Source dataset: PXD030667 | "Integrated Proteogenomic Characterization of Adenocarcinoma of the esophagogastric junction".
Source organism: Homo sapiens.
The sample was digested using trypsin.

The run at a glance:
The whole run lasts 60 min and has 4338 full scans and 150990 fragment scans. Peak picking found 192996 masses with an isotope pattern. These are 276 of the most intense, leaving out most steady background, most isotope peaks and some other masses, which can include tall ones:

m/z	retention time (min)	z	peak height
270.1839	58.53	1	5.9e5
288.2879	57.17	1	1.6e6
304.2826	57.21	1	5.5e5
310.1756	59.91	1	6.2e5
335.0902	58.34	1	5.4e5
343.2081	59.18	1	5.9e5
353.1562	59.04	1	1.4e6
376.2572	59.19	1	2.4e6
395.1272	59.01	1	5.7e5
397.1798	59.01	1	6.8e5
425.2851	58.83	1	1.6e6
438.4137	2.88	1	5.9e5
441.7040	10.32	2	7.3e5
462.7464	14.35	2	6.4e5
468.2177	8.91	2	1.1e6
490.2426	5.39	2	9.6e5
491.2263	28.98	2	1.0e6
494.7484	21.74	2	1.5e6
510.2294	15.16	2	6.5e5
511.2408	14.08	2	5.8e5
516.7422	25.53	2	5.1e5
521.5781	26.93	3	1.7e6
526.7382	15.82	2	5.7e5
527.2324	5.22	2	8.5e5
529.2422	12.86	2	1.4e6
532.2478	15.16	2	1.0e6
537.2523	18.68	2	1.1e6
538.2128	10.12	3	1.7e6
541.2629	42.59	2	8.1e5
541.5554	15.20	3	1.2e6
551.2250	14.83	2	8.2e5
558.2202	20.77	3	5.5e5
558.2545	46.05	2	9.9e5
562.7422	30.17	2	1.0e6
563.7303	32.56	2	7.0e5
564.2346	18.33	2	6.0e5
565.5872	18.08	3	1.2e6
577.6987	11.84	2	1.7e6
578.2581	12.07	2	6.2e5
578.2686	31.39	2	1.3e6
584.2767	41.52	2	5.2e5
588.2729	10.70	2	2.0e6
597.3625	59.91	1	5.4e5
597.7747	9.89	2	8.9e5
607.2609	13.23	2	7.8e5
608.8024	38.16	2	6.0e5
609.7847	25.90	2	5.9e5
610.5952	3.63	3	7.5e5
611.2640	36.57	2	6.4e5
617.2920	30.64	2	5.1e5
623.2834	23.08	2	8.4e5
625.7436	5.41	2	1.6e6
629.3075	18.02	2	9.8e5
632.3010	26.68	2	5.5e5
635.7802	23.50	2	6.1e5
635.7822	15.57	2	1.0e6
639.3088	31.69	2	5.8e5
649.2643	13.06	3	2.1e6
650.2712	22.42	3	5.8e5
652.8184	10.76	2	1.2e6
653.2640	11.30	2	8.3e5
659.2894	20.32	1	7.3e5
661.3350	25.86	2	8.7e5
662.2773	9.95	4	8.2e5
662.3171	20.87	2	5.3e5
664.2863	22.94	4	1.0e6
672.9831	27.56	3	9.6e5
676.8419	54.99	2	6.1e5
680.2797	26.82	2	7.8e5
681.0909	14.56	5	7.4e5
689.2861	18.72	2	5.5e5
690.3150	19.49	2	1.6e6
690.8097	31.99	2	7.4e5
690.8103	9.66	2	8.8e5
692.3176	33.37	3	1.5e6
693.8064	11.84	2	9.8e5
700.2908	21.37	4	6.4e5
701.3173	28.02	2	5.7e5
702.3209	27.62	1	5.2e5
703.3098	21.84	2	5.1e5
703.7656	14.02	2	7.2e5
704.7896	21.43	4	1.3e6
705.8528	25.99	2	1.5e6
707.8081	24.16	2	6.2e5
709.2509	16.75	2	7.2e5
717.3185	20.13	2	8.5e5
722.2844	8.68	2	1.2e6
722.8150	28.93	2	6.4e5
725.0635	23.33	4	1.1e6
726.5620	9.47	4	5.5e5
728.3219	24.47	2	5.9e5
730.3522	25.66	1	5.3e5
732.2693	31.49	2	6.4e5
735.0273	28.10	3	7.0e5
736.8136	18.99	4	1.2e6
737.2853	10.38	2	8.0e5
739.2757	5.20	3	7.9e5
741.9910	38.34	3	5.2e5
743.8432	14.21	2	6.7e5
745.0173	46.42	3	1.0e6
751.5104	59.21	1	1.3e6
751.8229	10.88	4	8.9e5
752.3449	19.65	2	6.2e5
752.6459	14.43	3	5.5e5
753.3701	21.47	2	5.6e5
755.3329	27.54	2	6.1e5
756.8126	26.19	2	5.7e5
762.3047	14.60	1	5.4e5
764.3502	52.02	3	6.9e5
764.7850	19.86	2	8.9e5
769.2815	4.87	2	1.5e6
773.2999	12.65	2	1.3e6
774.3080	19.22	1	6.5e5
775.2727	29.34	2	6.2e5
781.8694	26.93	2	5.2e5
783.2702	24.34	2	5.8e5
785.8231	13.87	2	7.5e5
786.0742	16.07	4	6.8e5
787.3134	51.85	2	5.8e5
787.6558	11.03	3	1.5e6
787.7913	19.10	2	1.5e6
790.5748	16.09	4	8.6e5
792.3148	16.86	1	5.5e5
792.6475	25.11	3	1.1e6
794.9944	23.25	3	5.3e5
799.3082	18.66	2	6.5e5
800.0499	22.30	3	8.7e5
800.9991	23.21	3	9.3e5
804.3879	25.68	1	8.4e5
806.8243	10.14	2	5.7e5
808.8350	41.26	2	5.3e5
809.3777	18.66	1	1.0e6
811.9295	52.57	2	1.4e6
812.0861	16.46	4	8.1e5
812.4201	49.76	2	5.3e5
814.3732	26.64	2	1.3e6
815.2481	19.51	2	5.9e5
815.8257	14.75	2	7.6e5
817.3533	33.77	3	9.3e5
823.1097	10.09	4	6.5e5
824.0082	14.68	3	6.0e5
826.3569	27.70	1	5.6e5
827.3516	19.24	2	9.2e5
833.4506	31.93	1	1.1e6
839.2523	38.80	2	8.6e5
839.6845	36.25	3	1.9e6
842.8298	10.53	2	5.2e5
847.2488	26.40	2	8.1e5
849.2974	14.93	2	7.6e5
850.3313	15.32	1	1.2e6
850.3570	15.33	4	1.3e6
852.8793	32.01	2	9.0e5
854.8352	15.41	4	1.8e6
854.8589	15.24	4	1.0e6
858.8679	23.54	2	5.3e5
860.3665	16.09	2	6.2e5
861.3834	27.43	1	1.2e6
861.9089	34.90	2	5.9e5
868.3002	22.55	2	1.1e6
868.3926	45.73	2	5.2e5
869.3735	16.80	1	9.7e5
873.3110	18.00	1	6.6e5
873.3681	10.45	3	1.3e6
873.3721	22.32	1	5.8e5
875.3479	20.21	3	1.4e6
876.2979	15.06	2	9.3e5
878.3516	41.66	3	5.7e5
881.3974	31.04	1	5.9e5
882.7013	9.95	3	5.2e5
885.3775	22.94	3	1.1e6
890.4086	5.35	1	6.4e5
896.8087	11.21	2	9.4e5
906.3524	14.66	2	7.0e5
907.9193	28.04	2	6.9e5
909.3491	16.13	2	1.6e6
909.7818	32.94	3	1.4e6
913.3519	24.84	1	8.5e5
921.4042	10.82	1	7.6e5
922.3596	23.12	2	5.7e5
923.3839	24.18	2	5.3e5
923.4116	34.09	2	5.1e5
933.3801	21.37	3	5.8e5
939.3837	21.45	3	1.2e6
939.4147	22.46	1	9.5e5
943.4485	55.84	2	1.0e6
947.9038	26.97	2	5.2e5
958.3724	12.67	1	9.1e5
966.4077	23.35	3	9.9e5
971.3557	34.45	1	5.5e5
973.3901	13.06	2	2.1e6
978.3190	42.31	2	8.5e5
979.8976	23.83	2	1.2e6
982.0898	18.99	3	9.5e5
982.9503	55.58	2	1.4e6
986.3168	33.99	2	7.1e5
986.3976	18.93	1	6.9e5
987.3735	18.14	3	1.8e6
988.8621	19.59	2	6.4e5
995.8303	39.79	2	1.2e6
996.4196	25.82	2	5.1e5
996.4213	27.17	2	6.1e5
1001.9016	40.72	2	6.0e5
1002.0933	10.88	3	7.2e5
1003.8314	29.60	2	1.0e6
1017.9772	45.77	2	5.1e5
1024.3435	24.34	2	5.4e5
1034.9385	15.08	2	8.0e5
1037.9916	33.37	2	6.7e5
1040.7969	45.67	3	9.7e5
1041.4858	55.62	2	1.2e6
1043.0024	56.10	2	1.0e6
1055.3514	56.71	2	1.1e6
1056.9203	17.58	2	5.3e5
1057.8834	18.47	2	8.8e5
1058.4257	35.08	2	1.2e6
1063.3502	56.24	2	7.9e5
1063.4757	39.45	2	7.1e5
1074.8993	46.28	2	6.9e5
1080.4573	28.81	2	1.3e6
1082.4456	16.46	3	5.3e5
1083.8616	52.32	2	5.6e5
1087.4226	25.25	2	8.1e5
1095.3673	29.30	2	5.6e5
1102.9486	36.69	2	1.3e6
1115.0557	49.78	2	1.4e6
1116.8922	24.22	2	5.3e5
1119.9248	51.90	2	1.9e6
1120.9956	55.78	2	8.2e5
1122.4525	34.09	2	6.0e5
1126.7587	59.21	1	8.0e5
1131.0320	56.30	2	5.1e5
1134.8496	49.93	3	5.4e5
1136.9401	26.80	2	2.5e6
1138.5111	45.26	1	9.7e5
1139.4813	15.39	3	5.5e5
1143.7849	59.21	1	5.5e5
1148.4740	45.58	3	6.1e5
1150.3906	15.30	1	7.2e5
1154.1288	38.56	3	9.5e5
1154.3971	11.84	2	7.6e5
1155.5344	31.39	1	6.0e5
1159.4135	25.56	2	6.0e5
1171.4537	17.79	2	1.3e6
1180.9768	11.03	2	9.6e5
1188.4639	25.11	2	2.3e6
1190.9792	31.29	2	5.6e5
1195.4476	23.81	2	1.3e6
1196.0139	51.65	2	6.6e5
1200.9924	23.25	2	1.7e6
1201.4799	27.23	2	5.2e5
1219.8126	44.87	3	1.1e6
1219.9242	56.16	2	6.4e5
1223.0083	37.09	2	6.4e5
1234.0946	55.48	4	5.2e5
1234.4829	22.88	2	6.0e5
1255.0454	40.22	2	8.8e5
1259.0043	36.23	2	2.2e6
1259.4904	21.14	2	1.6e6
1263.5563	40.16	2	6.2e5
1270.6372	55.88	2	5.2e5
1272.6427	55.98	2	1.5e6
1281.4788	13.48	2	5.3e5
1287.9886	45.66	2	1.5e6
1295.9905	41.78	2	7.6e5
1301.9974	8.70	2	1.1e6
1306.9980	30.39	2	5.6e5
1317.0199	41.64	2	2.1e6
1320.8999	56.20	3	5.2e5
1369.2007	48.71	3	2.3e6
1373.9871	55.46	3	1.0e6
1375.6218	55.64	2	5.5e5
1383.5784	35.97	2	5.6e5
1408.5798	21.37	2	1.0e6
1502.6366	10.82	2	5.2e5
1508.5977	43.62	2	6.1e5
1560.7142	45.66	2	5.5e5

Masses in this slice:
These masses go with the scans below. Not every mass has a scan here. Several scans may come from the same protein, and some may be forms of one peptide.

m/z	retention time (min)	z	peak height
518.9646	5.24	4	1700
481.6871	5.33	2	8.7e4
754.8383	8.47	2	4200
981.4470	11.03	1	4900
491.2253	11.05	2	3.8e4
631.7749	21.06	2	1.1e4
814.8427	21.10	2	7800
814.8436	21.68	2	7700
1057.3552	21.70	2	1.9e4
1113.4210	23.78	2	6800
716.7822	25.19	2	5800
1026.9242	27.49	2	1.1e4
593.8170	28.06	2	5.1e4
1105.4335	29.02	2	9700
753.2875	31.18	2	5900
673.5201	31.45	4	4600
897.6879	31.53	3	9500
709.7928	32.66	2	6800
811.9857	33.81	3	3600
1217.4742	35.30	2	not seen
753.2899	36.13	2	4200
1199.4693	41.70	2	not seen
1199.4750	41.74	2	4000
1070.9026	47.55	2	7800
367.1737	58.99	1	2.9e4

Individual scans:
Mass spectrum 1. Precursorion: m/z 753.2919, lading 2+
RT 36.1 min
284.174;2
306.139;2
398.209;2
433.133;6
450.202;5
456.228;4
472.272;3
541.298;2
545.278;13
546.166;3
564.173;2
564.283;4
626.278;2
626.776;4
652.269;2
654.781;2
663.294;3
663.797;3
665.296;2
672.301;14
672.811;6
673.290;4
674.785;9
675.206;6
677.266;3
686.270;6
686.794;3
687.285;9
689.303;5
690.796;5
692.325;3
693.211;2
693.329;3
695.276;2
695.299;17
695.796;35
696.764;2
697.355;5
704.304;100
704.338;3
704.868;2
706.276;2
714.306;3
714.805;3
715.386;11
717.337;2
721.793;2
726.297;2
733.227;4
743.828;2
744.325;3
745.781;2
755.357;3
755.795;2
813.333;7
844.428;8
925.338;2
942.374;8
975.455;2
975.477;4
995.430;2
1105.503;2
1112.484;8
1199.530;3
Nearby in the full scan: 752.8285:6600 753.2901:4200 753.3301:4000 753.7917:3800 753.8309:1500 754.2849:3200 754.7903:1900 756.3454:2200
ID: S(ph)SM(ox)EMEGIFNHK (weak, 55%); or SS(ph)M(ox)EMEGIFNHK (weak, 40%)
Source protein: Triple functional domain protein (TRIO, O75962)
Matched peaks under the best match:
y2: 284.174
y3: 398.209
y4: 545.278
y6: 715.386
y7: 844.428
y8: 975.477
y10^2: 626.278
b4-H3PO4: 433.133
b5-H3PO4: 564.173
b6-H3PO4: 693.211
precursor-H3PO4^2: 704.304

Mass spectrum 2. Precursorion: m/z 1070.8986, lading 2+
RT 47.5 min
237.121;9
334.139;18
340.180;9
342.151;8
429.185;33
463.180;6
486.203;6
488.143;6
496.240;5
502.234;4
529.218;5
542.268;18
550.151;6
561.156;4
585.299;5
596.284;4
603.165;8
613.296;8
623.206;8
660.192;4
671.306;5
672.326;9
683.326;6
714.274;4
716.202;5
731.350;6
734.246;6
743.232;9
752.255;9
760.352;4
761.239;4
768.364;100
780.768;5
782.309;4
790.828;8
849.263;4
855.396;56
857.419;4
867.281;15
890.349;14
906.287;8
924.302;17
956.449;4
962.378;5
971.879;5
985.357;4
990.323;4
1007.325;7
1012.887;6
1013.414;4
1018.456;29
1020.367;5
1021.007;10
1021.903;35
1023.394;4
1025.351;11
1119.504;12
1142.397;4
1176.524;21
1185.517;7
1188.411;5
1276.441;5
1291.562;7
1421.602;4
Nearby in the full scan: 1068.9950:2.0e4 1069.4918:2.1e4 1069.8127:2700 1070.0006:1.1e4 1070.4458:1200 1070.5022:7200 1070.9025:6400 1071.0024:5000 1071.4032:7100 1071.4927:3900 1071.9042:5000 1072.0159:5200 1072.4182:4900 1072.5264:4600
ID: TYS(ph)EC(cam)EDGTYSPEISWH (moderate, 70%); or T(ph)YSEC(cam)EDGTYSPEISWH (very weak, 25%)
Source protein: Phosphatidylserine synthase 1 (PTDSS1, P48651)
Matched peaks under the best match:
y2: 342.151
y3: 429.185
y4: 542.268
y5: 671.306
y6: 768.364
y7: 855.396
y8: 1018.456
y9: 1119.504
y10: 1176.524
y11: 1291.562
y16^2: 1020.367
b4: 561.156
b3-H3PO4: 334.139
b4-H3PO4: 463.180
b5-H3PO4: 623.206
b6-H3PO4: 752.255
b7-H3PO4: 867.281
b8-H3PO4: 924.302
b9-H3PO4: 1025.351
b10-H3PO4: 1188.411
a2: 237.121
precursor-H3PO4^2: 1021.903
internal PEISW: 613.296

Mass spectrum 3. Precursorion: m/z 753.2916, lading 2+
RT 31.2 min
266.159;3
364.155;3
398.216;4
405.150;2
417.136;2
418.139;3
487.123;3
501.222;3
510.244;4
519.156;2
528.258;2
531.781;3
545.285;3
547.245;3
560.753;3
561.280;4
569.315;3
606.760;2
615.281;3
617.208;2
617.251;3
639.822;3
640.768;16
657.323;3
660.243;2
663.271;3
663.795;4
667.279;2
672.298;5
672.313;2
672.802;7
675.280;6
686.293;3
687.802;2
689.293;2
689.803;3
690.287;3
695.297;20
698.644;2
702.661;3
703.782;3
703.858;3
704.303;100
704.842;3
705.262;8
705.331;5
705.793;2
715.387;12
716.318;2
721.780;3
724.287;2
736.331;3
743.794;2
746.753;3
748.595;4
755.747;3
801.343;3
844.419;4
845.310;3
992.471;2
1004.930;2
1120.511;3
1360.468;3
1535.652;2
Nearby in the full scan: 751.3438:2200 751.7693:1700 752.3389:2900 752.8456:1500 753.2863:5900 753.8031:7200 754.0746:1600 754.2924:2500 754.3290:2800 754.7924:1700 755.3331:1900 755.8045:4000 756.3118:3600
ID: S(ph)SMEM(ox)EGIFNHK (moderate, 65%); or SS(ph)MEM(ox)EGIFNHK (very weak, 30%)
Source protein: Triple functional domain protein (TRIO, O75962)
Matched peaks under the best match:
y3: 398.216
y4: 545.285
y6: 715.387
y7: 844.419
y9: 1120.511
y9^2: 560.753
y2-H2O: 266.159
y4-NH3: 528.258
b4-H3PO4: 417.136
precursor-H3PO4^2: 704.303

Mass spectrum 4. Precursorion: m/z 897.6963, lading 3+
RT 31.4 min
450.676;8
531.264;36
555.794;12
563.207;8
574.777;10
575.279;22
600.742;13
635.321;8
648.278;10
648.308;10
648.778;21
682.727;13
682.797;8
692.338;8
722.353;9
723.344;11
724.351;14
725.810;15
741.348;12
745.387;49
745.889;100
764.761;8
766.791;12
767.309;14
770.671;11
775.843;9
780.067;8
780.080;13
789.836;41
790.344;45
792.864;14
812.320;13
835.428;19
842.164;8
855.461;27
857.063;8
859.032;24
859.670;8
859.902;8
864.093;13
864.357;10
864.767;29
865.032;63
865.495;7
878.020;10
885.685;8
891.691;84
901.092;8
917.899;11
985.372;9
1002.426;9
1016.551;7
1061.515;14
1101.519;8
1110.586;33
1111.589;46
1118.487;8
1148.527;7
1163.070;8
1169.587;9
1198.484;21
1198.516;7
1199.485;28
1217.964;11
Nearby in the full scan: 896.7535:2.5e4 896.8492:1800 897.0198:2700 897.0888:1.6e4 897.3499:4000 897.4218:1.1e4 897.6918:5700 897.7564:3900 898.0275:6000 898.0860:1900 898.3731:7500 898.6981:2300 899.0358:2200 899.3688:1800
ID: EKTYS(ph)EC(cam)EDGTYSPEISWHHR (weak, 40%); or EKT(ph)YSEC(cam)EDGTYSPEISWHHR (very weak, 30%); or EKTY(ph)SEC(cam)EDGTYSPEISWHHR (very weak, 20%)
Source protein: Phosphatidylserine synthase 1 (PTDSS1, P48651)
Matched peaks under the best match:
y4: 635.321
y5: 722.353
y6: 835.428
y8: 1061.515
y8^2: 531.264
y9^2: 574.777
y13^2: 792.864
b16^2: 985.372
b13-H3PO4^2: 766.791
precursor-H3PO4^3: 865.032
precursor-H2O^3: 891.691

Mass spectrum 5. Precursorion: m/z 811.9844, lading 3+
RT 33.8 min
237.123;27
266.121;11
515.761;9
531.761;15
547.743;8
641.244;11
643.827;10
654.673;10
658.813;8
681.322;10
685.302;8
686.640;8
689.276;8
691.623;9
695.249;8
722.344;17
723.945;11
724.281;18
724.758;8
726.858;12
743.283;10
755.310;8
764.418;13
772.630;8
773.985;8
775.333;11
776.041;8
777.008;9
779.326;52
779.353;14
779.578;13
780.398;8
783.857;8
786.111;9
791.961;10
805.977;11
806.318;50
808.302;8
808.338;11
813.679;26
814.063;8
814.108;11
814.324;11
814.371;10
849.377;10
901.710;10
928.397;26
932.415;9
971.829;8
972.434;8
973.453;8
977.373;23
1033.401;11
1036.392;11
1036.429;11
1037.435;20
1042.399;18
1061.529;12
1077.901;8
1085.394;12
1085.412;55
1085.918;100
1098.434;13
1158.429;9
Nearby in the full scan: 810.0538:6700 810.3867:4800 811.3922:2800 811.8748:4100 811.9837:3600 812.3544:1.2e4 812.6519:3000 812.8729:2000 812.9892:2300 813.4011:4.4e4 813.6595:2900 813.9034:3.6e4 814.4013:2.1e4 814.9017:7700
ID: TYSEC(cam)EDGTYS(ph)PEISWHHR (moderate, 80%); or TYSEC(cam)EDGT(ph)YSPEISWHHR (very weak, 5%)
Source protein: Phosphatidylserine synthase 1 (PTDSS1, P48651)
Matched peaks under the best match:
y5: 722.344
y8: 1061.529
y12^2: 775.333
y15^2: 977.373
y17^2: 1085.412
y17^3: 723.945
y13-H3PO4^2: 783.857
y15-H3PO4^2: 928.397
y16-NH3^2: 1033.401
y17-H3PO4^2: 1036.429
y18-NH3^2: 1158.429
a2: 237.123
precursor-H3PO4^3: 779.326
precursor-H2O^3: 805.977
precursor-NH3^3: 806.318
y17^3 M+1: 724.281
y17^2 M+1: 1085.918

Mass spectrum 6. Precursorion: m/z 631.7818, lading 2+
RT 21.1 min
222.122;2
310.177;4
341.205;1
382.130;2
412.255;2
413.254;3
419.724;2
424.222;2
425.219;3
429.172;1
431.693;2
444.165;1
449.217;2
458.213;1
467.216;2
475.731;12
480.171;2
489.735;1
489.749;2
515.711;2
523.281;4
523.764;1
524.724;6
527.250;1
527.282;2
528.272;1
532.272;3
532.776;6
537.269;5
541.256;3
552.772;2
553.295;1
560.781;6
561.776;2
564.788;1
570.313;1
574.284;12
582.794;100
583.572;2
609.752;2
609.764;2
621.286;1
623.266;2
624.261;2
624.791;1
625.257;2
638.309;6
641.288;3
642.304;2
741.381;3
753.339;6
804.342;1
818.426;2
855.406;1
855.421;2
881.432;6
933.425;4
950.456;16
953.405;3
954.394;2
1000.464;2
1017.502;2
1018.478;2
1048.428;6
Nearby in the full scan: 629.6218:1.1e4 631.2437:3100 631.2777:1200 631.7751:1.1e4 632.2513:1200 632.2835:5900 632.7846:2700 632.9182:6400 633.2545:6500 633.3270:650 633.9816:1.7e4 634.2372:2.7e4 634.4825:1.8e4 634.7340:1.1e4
ID: TLS(ph)KDDVNYK (very strong, 99%)
Source protein: Phosphatidylserine synthase 1 (PTDSS1, P48651)
Matched peaks:
y2: 310.177
y3: 424.222
y4: 523.281
y5: 638.309
y6: 753.339
y7: 881.432
y8: 1048.428
y8^2: 524.724
b3: 382.130
b5: 625.257
b8: 953.405
y5-NH3: 621.286
y8-H3PO4: 950.456
y8-H3PO4^2: 475.731
y8-H2O^2: 515.711
y9-H3PO4^2: 532.272
b4-H3PO4: 412.255
b5-H3PO4: 527.282
b6-H3PO4: 642.304
b7-H3PO4: 741.381
b8-H3PO4: 855.421
b9-H3PO4: 1018.478
precursor-H3PO4^2: 582.794
precursor-NH3^2: 623.266

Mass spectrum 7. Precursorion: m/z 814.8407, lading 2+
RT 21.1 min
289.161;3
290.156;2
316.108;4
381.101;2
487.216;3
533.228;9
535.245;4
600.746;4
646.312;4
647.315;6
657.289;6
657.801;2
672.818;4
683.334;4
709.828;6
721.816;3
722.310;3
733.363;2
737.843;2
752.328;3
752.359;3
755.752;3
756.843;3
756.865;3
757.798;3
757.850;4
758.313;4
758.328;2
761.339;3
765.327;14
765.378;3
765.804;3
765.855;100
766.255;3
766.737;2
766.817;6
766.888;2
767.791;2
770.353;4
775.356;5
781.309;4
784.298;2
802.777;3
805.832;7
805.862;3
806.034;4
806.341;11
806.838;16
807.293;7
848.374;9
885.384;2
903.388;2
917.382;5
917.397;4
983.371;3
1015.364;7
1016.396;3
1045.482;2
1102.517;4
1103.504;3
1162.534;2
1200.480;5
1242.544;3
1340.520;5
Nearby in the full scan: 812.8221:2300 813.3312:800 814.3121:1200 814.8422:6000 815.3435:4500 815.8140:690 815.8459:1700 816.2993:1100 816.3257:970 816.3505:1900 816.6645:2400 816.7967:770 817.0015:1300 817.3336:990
ID: GEELGKS(ph)SDLEDNR (very strong, 98%)
Source protein: Signal-induced proliferation-associated 1-like protein 1 (SIPA1L1, O43166)
Matched peaks:
y2: 289.161
y4: 533.228
y5: 646.312
y6: 761.339
y7: 848.374
y8: 1015.364
y10: 1200.480
y10^2: 600.746
y11^2: 657.289
y12^2: 721.816
b3: 316.108
b7: 781.309
b9: 983.371
b12: 1340.520
y8-H3PO4: 917.397
y9-H3PO4: 1045.482
y10-H3PO4: 1102.517
y12-H3PO4^2: 672.818
b7-H3PO4: 683.334
b9-H3PO4: 885.384
b12-H3PO4: 1242.544
precursor-H3PO4^2: 765.855
precursor-H2O^2: 805.832
precursor-H2O^2 M+1: 806.341
precursor-H2O^2 M+2: 806.838

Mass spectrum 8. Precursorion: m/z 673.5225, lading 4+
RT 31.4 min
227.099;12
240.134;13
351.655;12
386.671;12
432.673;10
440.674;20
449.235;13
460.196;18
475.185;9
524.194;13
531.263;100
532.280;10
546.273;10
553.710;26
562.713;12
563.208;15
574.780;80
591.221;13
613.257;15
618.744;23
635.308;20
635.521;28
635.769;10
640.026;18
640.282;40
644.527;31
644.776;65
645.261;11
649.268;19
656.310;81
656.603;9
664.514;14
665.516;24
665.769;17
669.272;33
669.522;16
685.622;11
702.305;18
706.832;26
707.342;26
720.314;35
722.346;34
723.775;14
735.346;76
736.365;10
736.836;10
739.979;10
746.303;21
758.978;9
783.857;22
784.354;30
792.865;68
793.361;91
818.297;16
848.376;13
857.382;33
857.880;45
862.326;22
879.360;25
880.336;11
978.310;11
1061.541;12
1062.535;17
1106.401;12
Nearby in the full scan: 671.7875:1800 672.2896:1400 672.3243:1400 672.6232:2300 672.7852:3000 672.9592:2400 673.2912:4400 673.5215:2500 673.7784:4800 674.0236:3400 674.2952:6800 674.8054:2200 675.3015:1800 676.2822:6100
ID: EKTYS(ph)EC(cam)EDGTYSPEISWHHR (weak, 60%); or EKT(ph)YSEC(cam)EDGTYSPEISWHHR (very weak, 35%)
Source protein: Phosphatidylserine synthase 1 (PTDSS1, P48651)
Matched peaks under the best match:
y3: 449.235
y4: 635.308
y5: 722.346
y8: 1061.541
y8^2: 531.263
y9^2: 574.780
y10^2: 656.310
y11^2: 706.832
y12^2: 735.346
y13^2: 792.865
y14^2: 857.382
b6: 818.297
b7: 978.310
y13-H2O^2: 783.857
y13-NH3^2: 784.354
y14-H2O^2: 848.376
b2-H2O: 240.134
b6-H3PO4: 720.314
b7-H3PO4: 880.336
b7-H3PO4^2: 440.674
b9-H3PO4^2: 562.713
b10-H3PO4^2: 591.221
precursor-NH3^4: 669.272
precursor-NH3^4 M+1: 669.522
y13^2 M+1: 793.361
y14^2 M+1: 857.880

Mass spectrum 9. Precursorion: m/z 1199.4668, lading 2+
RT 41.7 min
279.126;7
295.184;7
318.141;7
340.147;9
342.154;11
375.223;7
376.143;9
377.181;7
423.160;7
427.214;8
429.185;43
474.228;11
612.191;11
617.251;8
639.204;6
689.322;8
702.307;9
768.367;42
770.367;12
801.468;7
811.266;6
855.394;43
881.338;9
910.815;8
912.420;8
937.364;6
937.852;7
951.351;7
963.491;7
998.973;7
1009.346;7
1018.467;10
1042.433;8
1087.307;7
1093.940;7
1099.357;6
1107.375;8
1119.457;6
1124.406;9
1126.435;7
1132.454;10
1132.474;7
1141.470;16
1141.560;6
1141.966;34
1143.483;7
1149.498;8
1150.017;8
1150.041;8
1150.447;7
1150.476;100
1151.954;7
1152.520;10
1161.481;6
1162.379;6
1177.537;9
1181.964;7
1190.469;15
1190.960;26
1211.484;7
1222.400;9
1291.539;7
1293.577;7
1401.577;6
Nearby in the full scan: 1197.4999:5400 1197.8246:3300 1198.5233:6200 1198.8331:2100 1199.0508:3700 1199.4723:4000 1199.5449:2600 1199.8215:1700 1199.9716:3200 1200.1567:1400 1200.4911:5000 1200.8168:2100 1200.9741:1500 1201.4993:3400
ID: EKTYS(ph)EC(cam)EDGTYSPEISWH (very weak, 35%); or EKT(ph)YSEC(cam)EDGTYSPEISWH (very weak, 35%); or EKTY(ph)SEC(cam)EDGTYSPEISWH (very weak, 10%)
Source protein: Phosphatidylserine synthase 1 (PTDSS1, P48651), if the peptide is right
Matched peaks under the best match:
y2: 342.154
y3: 429.185
y6: 768.367
y7: 855.394
y8: 1018.467
y11: 1291.539
b8: 1107.375
b9: 1222.400
y18-NH3^2: 1126.435
b9-H3PO4: 1124.406
precursor-H3PO4^2: 1150.476
precursor-H2O^2: 1190.469
precursor-NH3^2: 1190.960

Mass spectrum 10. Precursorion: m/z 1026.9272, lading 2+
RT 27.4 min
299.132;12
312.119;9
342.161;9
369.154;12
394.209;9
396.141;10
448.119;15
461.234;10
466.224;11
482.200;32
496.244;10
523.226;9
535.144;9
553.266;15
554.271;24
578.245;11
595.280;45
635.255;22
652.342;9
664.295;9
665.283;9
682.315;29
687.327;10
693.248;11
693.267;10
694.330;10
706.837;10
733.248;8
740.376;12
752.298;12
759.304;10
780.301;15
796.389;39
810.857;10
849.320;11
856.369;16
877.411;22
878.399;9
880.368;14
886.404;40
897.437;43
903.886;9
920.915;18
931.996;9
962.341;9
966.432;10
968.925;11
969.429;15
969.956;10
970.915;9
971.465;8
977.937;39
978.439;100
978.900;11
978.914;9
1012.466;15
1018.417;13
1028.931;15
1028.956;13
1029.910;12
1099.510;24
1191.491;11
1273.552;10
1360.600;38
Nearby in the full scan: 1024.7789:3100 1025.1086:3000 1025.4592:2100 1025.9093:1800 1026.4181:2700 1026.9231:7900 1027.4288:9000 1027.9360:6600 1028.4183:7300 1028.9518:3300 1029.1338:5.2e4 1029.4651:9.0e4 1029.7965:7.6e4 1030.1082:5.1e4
ID: NS(ph)PSNLSSSSDTGSVGGTYR (strong, 90%); or NSPS(ph)NLSSSSDTGSVGGTYR (very weak, 10%)
Source protein: Signal-induced proliferation-associated 1-like protein 1 (SIPA1L1, O43166)
Matched peaks under the best match:
y4: 496.244
y5: 553.266
y6: 652.342
y8: 796.389
y9: 897.437
y10: 1012.466
y11: 1099.510
y13: 1273.552
y14: 1360.600
y18^2: 886.404
b6: 693.267
b7: 780.301
y18-H2O^2: 877.411
y19-H3PO4^2: 920.915
b4-H2O: 448.119
b5-H3PO4: 482.200
b6-H3PO4: 595.280
b7-H3PO4: 682.315
b8-H2O: 849.320
b9-H3PO4: 856.369
a7: 752.298
precursor-H3PO4^2: 977.937
precursor-NH3^2: 1018.417
internal PSN: 299.132

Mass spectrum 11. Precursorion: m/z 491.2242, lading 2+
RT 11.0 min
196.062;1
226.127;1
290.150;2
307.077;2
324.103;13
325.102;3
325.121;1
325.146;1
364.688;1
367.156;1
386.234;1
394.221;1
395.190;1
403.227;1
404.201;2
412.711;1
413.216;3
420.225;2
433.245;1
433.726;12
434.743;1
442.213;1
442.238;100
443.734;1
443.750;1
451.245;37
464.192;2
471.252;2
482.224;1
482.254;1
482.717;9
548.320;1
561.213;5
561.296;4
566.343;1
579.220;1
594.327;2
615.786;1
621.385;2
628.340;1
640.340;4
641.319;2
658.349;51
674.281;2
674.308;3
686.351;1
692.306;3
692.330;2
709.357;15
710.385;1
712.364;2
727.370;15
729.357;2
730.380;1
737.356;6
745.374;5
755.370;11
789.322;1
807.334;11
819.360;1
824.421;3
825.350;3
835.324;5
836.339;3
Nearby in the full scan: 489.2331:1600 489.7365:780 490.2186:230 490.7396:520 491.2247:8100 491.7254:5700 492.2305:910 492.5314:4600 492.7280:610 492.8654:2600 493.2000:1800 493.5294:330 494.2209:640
ID: RS(ph)PASIDR (very strong, 99%)
Source protein: Signal-induced proliferation-associated 1-like protein 1 (SIPA1L1, O43166)
Matched peaks:
y2: 290.150
y3: 403.227
y5: 561.296
y6: 658.349
y7: 825.350
b2: 324.103
b5: 579.220
b6: 692.306
b7: 807.334
y6-H2O: 640.340
y6-NH3: 641.319
y7-H3PO4: 727.370
b2-H3PO4: 226.127
b2-NH3: 307.077
b4-H3PO4: 394.221
b5-H2O: 561.213
b6-H3PO4: 594.327
b6-H2O: 674.308
b7-H3PO4: 709.357
b7-H2O: 789.322
precursor-H3PO4^2: 442.238
precursor-H2O^2: 482.224
precursor-NH3^2: 482.717

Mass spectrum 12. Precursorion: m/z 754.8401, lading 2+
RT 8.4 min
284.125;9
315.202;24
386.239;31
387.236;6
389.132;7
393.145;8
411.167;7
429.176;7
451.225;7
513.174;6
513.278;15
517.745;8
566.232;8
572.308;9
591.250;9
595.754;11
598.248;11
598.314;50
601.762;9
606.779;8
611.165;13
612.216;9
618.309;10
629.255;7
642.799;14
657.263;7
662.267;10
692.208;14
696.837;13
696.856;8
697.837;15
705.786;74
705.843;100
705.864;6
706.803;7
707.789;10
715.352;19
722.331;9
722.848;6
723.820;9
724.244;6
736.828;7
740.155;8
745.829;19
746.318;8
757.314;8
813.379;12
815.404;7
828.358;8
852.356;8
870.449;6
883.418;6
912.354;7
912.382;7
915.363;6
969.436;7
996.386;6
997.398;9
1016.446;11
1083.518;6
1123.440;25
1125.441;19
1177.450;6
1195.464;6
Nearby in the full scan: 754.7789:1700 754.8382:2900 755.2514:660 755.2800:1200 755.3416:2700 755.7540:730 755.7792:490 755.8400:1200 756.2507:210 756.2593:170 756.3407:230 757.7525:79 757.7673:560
ID: KGAANASGSS(ph)PDAPAK (weak, 60%); or KGAANAS(ph)GSSPDAPAK (very weak, 20%); or KGAANASGS(ph)SPDAPAK (very weak, 10%)
Source protein: Triple functional domain protein (TRIO, O75962)
Matched peaks under the best match:
y3: 315.202
y4: 386.239
y6: 598.314
y8: 852.356
y10: 996.386
y12^2: 591.250
b6: 513.278
b12: 1123.440
y12-H3PO4: 1083.518
b10-H3PO4: 813.379
b13-NH3: 1177.450
precursor-H3PO4^2: 705.843
precursor-H2O^2: 745.829
precursor-NH3^2: 746.318
internal PDA: 284.125

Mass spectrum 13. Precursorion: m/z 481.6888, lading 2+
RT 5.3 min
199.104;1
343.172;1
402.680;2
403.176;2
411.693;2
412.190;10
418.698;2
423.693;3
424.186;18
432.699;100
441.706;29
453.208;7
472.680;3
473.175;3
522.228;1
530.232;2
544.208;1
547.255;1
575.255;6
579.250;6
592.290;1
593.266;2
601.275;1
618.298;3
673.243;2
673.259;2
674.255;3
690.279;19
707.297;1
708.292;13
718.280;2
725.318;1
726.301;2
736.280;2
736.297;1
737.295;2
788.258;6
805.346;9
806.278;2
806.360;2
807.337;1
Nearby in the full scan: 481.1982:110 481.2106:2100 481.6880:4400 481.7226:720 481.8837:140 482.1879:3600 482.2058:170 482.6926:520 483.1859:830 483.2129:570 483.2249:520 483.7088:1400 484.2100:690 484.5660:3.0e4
ID: REGS(ph)YDR (very strong, 99%)
Source protein: Nuclear receptor coactivator 5 (NCOA5, Q9HCD5)
Matched peaks:
y3: 453.208
y6: 806.278
b3: 343.172
b5: 673.243
b6: 788.258
y4-H3PO4: 522.228
y5-H3PO4: 579.250
y6-H3PO4: 708.292
b4-H3PO4: 412.190
b5-H3PO4: 575.255
b6-H3PO4: 690.279
precursor-H3PO4^2: 432.699
precursor-H2O^2: 472.680
precursor-NH3^2: 473.175

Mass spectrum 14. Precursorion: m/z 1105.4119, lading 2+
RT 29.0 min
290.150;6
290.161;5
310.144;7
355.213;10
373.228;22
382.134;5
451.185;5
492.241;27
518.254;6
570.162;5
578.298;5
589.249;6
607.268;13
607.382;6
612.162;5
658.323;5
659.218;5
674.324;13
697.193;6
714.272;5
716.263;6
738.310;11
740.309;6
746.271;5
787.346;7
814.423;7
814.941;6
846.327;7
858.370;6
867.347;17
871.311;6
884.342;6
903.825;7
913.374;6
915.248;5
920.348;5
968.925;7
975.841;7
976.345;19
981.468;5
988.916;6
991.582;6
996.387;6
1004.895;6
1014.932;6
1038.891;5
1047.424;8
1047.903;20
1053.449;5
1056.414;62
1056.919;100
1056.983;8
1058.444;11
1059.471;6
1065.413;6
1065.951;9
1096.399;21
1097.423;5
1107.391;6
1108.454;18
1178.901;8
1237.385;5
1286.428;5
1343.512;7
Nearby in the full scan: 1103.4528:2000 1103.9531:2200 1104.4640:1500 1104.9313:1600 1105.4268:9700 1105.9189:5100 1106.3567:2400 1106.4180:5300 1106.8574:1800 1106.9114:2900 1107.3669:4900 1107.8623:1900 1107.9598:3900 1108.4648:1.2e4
ID: KMLGEDS(ph)DEEEEMDTSER (very strong, 99%)
Source protein: Kanadaptin (SLC4A1AP, Q9BWU0)
Matched peaks:
y4: 492.241
y5: 607.268
y6: 738.310
y7: 867.347
y8: 996.387
y16^2: 975.841
b3: 373.228
b6: 674.324
y5-H2O: 589.249
b3-H2O: 355.213
b8-H3PO4: 858.370
precursor-H3PO4^2: 1056.414
precursor-H2O^2: 1096.399
precursor-H3PO4^2 M+1: 1056.919

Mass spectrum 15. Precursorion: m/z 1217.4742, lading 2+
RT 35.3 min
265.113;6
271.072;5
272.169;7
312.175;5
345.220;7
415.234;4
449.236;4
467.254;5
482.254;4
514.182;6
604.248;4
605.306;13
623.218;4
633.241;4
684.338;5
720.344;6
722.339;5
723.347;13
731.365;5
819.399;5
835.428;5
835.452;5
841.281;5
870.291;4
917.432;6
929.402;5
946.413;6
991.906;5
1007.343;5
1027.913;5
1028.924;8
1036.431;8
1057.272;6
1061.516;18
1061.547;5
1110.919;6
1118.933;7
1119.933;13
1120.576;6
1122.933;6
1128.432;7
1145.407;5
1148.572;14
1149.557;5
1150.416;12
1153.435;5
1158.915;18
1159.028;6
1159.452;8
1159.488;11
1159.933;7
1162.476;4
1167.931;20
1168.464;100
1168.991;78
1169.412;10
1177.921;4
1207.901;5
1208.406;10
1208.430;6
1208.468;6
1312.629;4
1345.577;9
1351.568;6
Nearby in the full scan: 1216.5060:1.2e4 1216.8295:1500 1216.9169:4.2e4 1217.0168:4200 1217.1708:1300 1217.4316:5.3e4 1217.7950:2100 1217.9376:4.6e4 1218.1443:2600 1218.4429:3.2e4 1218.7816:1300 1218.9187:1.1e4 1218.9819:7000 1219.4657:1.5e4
ID: TYS(ph)EC(cam)EDGTYSPEISWHHR (weak, 50%); or TYSEC(cam)EDGTYS(ph)PEISWHHR (very weak, 15%); or T(ph)YSEC(cam)EDGTYSPEISWHHR (very weak, 10%); or TYSEC(cam)EDGT(ph)YSPEISWHHR (very weak, 5%)
Source protein: Phosphatidylserine synthase 1 (PTDSS1, P48651)
Matched peaks under the best match:
y2: 312.175
y3: 449.236
y5: 722.339
y6: 835.428
y8: 1061.516
y9: 1148.572
b2: 265.113
y17-H3PO4^2: 1036.431
b5-H3PO4: 623.218
precursor-H3PO4^2: 1168.464
precursor-H2O^2: 1208.468

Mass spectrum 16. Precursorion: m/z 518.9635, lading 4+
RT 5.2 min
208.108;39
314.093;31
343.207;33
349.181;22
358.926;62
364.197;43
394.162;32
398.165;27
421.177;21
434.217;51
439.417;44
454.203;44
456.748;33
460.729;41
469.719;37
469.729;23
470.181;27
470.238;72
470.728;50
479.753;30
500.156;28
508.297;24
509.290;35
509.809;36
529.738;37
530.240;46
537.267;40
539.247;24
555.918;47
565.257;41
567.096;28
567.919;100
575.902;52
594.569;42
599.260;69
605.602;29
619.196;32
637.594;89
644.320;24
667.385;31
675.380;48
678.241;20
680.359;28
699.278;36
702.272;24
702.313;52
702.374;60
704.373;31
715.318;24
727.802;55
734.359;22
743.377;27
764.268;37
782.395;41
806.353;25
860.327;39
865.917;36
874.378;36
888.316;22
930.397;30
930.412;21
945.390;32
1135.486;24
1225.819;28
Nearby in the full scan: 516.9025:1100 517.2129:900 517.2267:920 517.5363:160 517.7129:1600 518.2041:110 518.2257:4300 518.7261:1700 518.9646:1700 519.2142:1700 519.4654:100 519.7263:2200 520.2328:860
ID: GSEDS(ph)PPKHAGNNESHSSR (weak, 50%); or GS(ph)EDSPPKHAGNNESHSSR (very weak, 5%)
Source protein: Phosphatidylserine synthase 1 (PTDSS1, P48651), if the peptide is right
Matched peaks under the best match:
y3: 349.181
y6: 702.313
y8: 930.397
y10^2: 529.738
b8-H2O: 860.327
y10^2 M+1: 530.240

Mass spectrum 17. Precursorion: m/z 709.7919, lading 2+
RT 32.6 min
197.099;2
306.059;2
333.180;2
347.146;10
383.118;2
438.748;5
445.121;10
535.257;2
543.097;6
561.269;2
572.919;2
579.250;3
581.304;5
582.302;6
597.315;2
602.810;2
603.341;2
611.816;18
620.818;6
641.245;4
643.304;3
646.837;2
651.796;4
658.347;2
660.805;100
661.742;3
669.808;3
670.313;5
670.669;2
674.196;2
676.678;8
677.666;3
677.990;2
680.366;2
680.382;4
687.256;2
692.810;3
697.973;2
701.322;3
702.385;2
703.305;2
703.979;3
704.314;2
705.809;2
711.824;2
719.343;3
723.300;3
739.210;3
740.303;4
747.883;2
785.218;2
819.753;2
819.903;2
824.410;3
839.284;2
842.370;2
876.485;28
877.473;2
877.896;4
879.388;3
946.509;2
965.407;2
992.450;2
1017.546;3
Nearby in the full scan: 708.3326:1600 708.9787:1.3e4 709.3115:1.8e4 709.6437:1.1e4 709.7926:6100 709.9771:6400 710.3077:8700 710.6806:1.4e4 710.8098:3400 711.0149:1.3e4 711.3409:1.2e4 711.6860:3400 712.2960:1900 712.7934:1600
ID: HS(ph)AS(ph)PVVFTSAR (strong, 90%)
Source protein: Signal-induced proliferation-associated 1-like protein 1 (SIPA1L1, O43166)
Matched peaks:
y3: 333.180
y5: 581.304
y6: 680.366
y8: 876.485
y8^2: 438.748
b4: 543.097
b6: 739.210
b4-H3PO4: 445.121
b6-H3PO4: 641.245
b7-H3PO4: 740.303
precursor-H3PO4^2: 660.805

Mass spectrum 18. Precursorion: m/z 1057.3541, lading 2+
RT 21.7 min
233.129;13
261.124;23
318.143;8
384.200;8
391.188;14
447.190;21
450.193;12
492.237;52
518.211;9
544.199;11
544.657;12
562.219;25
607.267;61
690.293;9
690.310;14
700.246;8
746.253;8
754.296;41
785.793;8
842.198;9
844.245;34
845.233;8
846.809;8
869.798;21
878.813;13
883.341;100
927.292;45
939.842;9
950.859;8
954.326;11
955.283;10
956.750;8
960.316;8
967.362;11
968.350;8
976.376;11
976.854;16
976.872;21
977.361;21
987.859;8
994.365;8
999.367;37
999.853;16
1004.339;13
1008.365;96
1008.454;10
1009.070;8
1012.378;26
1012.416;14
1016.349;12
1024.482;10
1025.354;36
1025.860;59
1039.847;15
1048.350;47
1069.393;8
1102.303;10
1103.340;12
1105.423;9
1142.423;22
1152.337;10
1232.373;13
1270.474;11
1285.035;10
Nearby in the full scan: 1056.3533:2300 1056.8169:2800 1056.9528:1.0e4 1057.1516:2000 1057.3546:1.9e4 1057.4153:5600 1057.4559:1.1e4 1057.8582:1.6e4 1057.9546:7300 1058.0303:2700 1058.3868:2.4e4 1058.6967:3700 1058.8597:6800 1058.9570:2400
ID: M(ox)LGEDS(ph)DEEEEM(ox)DTSER (very strong, 99%)
Source protein: Kanadaptin (SLC4A1AP, Q9BWU0)
Matched peaks:
y3: 391.188
y4: 492.237
y5: 607.267
y6: 754.296
y7: 883.341
y8: 1012.378
y10: 1270.474
y15^2: 927.292
b2: 261.124
b3: 318.143
b4: 447.190
b5: 562.219
b7: 844.245
b9: 1102.303
y8-H2O: 994.365
b5-H2O: 544.199
b7-H3PO4: 746.253
b8-H2O: 955.283
b9-H3PO4: 1004.339
a2: 233.129
precursor-H3PO4^2: 1008.365
precursor-CH4SO^2: 1025.354
precursor-H2O^2: 1048.350
precursor-CH4SO^2 M+1: 1025.860

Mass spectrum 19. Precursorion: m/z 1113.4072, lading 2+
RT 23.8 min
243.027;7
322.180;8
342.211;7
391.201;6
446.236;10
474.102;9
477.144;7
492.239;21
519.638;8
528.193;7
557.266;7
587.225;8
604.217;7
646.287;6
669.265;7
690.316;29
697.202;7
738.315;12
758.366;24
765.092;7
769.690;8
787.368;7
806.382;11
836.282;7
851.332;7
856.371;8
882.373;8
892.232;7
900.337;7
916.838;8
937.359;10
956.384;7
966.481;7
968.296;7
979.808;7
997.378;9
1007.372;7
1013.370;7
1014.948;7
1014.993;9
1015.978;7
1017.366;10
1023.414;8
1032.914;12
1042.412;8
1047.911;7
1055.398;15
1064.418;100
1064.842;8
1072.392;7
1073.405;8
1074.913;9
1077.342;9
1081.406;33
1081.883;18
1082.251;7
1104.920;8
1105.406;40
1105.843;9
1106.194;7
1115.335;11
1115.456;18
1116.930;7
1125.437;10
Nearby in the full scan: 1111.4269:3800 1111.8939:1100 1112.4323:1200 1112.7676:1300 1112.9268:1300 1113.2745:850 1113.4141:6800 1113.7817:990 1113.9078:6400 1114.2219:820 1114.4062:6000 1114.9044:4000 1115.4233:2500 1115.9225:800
Compared with scan 14, the neutral mass is about 15.99 Da heavier. Recurring here: that scan's y4 and y6. Shifted by that mass: scan 14's b6 to 690.316.
ID: KM(ox)LGEDS(ph)DEEEEMDTSER (strong, 90%)
Source protein: Kanadaptin (SLC4A1AP, Q9BWU0)
Matched peaks:
y3: 391.201
y4: 492.239
y6: 738.315
y9: 1125.437
b4: 446.236
b6: 690.316
b5-H2O: 557.266
b17-H2O^2: 1017.366
precursor-H3PO4^2: 1064.418
precursor-CH4SO^2: 1081.406

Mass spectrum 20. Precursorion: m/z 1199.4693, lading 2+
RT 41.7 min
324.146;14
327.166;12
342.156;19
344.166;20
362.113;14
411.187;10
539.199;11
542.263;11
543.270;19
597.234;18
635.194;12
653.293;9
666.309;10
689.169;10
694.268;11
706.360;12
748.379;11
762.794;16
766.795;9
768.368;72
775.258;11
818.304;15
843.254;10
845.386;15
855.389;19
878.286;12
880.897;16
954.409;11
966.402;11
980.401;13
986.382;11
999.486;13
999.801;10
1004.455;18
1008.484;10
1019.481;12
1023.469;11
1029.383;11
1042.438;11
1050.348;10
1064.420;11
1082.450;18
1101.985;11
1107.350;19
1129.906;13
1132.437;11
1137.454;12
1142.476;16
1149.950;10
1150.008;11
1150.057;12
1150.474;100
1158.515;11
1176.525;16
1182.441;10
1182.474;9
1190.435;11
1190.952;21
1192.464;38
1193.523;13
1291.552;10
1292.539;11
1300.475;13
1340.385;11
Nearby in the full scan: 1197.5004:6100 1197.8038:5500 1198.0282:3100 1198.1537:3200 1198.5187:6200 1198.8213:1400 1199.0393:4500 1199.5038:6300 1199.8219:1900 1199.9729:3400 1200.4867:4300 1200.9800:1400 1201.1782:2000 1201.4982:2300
ID: EKTYS(ph)EC(cam)EDGTYSPEISWH (weak, 50%); or EKT(ph)YSEC(cam)EDGTYSPEISWH (very weak, 35%)
Source protein: Phosphatidylserine synthase 1 (PTDSS1, P48651)
Matched peaks under the best match:
y2: 342.156
y4: 542.263
y6: 768.368
y7: 855.389
y10: 1176.525
y11: 1291.552
b6: 818.304
b8: 1107.350
y2-H2O: 324.146
y5-H2O: 653.293
y10-H2O: 1158.515
b13-H3PO4^2: 766.795
precursor-H3PO4^2: 1150.474
precursor-H2O^2: 1190.435
precursor-NH3^2: 1190.952

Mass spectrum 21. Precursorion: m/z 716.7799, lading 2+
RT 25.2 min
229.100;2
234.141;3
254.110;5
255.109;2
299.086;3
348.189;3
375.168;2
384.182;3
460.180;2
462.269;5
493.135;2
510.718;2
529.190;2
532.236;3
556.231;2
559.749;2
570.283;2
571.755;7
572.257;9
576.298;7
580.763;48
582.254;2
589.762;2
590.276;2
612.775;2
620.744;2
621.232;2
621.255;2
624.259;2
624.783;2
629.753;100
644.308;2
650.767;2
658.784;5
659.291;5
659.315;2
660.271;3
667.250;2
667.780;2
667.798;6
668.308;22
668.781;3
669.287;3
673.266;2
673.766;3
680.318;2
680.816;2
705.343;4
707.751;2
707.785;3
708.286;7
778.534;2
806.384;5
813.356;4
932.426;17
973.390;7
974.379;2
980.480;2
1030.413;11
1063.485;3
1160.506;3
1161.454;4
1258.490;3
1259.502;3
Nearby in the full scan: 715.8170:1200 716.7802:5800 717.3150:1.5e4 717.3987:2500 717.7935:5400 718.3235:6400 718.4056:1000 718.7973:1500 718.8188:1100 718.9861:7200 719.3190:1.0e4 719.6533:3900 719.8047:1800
ID: SSPMGS(ph)TEDLNSK (very strong, 98%)
Source protein: Signal-induced proliferation-associated 1-like protein 1 (SIPA1L1, O43166)
Matched peaks:
y2: 234.141
y3: 348.189
y5: 576.298
y6: 705.343
y7: 806.384
y8: 973.390
y9: 1030.413
y10: 1161.454
y11: 1258.490
y11^2: 629.753
y12^2: 673.266
b5: 460.180
y9-H3PO4: 932.426
y10-H3PO4: 1063.485
y10-H3PO4^2: 532.236
y11-H3PO4: 1160.506
y11-H3PO4^2: 580.763
y11-H2O^2: 620.744
y11-NH3^2: 621.232
b3-H2O: 254.110
precursor-H3PO4^2: 667.798
precursor-H2O^2: 707.785
precursor-NH3^2: 708.286
internal PM: 229.100
y12^2 M+1: 673.766
y11 M+1: 1259.502

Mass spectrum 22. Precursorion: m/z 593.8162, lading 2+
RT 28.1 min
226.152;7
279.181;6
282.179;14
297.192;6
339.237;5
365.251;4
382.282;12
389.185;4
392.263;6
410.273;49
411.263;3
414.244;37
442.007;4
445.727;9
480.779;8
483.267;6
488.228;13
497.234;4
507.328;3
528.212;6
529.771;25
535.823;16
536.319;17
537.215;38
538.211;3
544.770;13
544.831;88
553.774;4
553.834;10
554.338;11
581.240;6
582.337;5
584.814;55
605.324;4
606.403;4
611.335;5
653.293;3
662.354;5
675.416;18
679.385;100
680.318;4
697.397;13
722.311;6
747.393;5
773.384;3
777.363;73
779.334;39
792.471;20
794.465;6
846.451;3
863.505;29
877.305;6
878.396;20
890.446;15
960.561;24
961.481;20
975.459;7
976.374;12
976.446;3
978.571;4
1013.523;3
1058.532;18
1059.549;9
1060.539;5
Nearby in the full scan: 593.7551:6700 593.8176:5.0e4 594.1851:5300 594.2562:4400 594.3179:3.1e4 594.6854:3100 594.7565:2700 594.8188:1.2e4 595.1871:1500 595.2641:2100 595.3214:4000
ID: KPALPVS(ph)PAAR (very strong, 99%)
Source protein: Kanadaptin (SLC4A1AP, Q9BWU0)
Matched peaks:
y4: 414.244
y5: 581.240
y6: 680.318
y7: 777.363
y7^2: 389.185
y8: 890.446
y8^2: 445.727
y9: 961.481
y10: 1058.532
y10^2: 529.771
b2: 226.152
b3: 297.192
b4: 410.273
b5: 507.328
b6: 606.403
b7: 773.384
y5-H3PO4: 483.267
y6-H3PO4: 582.337
y7-H3PO4: 679.385
y8-H3PO4: 792.471
y9-H3PO4: 863.505
y10-H3PO4: 960.561
y10-H3PO4^2: 480.779
b3-H2O: 279.181
b4-H2O: 392.263
b7-H3PO4: 675.416
a4: 382.282
precursor-H3PO4^2: 544.831
precursor-H2O^2: 584.814
internal PAL: 282.179

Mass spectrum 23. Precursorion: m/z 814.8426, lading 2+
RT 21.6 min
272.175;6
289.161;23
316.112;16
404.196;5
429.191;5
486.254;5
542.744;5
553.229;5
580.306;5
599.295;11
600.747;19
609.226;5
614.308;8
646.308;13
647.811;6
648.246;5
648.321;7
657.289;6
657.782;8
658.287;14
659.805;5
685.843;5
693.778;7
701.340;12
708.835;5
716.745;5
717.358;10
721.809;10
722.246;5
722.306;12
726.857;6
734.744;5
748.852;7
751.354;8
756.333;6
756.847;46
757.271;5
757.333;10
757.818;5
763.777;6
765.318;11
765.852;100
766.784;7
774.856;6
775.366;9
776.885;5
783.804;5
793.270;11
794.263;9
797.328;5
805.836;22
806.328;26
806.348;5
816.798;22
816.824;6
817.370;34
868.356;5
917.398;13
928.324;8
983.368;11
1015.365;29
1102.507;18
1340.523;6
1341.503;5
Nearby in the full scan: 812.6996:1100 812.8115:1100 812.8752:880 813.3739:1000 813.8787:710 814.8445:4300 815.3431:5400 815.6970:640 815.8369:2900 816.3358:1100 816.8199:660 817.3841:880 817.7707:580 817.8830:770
Same precursor as scan 7. A modification may sit on another residue here, which would move the fragments between the two sites. The peaks in common include scan 7's b9, b12, y2, y5, y8, y10^2, y11^2 and y12^2.
ID: GEELGKSS(ph)DLEDNR (strong, 90%); or GEELGKS(ph)SDLEDNR (very weak, 10%)
Source protein: Signal-induced proliferation-associated 1-like protein 1 (SIPA1L1, O43166)
Matched peaks under the best match:
y2: 289.161
y3: 404.196
y5: 646.308
y7: 928.324
y8: 1015.365
y10^2: 600.747
y11^2: 657.289
y12^2: 721.809
b3: 316.112
b4: 429.191
b6: 614.308
b7: 701.340
b8: 868.356
b9: 983.368
b12: 1340.523
y8-H3PO4: 917.398
y10-H3PO4: 1102.507
precursor-H3PO4^2: 765.852
precursor-H2O^2: 805.836
precursor-NH3^2: 806.328
y12^2 M+1: 722.306

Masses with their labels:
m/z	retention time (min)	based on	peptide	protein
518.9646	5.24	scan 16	GSEDS(ph)PPKHAGNNESHSSR (uncertain)	PTDSS1, if the peptide is right
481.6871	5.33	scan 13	REGS(ph)YDR	NCOA5
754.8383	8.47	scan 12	KGAANASGSS(ph)PDAPAK (site uncertain)	TRIO
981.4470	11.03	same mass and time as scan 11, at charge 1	RS(ph)PASIDR	SIPA1L1
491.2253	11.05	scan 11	RS(ph)PASIDR	SIPA1L1
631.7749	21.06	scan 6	TLS(ph)KDDVNYK	PTDSS1
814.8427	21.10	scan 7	GEELGKS(ph)SDLEDNR	SIPA1L1
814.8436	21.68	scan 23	GEELGKSS(ph)DLEDNR (site uncertain)	SIPA1L1
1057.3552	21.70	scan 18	M(ox)LGEDS(ph)DEEEEM(ox)DTSER	SLC4A1AP
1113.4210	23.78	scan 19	KM(ox)LGEDS(ph)DEEEEMDTSER	SLC4A1AP
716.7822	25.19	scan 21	SSPMGS(ph)TEDLNSK	SIPA1L1
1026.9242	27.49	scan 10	NS(ph)PSNLSSSSDTGSVGGTYR (site uncertain)	SIPA1L1
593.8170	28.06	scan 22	KPALPVS(ph)PAAR	SLC4A1AP
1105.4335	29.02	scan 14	KMLGEDS(ph)DEEEEMDTSER	SLC4A1AP
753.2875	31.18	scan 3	S(ph)SMEM(ox)EGIFNHK (site uncertain)	TRIO
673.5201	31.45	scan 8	EKTYS(ph)EC(cam)EDGTYSPEISWHHR (site uncertain)	PTDSS1
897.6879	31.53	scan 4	EKTYS(ph)EC(cam)EDGTYSPEISWHHR (site uncertain)	PTDSS1
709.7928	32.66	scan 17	HS(ph)AS(ph)PVVFTSAR	SIPA1L1
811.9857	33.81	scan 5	TYSEC(cam)EDGTYS(ph)PEISWHHR (site uncertain)	PTDSS1
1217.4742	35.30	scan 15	TYS(ph)EC(cam)EDGTYSPEISWHHR (site uncertain)	PTDSS1
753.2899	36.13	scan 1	S(ph)SM(ox)EMEGIFNHK (site uncertain)	TRIO
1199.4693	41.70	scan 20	EKTYS(ph)EC(cam)EDGTYSPEISWH (site uncertain)	PTDSS1
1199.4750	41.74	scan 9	EKTYS(ph)EC(cam)EDGTYSPEISWH (only a guess)	PTDSS1, if the peptide is right
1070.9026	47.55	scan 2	TYS(ph)EC(cam)EDGTYSPEISWH (site uncertain)	PTDSS1
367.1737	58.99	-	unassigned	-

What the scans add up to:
- Scans 1, 3 and 12: 2 peptides of Triple functional domain protein (TRIO, O75962). These scans cover residues 1723-1734 and 2420-2435 of its 3097 residues.
- Scans 2, 4, 5, 6, 8, 15 and 20: 5 peptides of Phosphatidylserine synthase 1 (PTDSS1, P48651). These scans cover residues 9-18 and 413-433 of its 473 residues. Scans 9 and 16 may belong here too.
- Scans 7, 10, 11, 17, 21 and 23: 5 peptides of Signal-induced proliferation-associated 1-like protein 1 (SIPA1L1, O43166). These scans cover residues 304-317, 383-395, 1148-1167, 1180-1187 and 1430-1441 of its 1804 residues.
- Scans 14, 18, 19 and 22: 3 peptides of Kanadaptin (SLC4A1AP, Q9BWU0). These scans cover residues 22-32 and 252-269 of its 742 residues.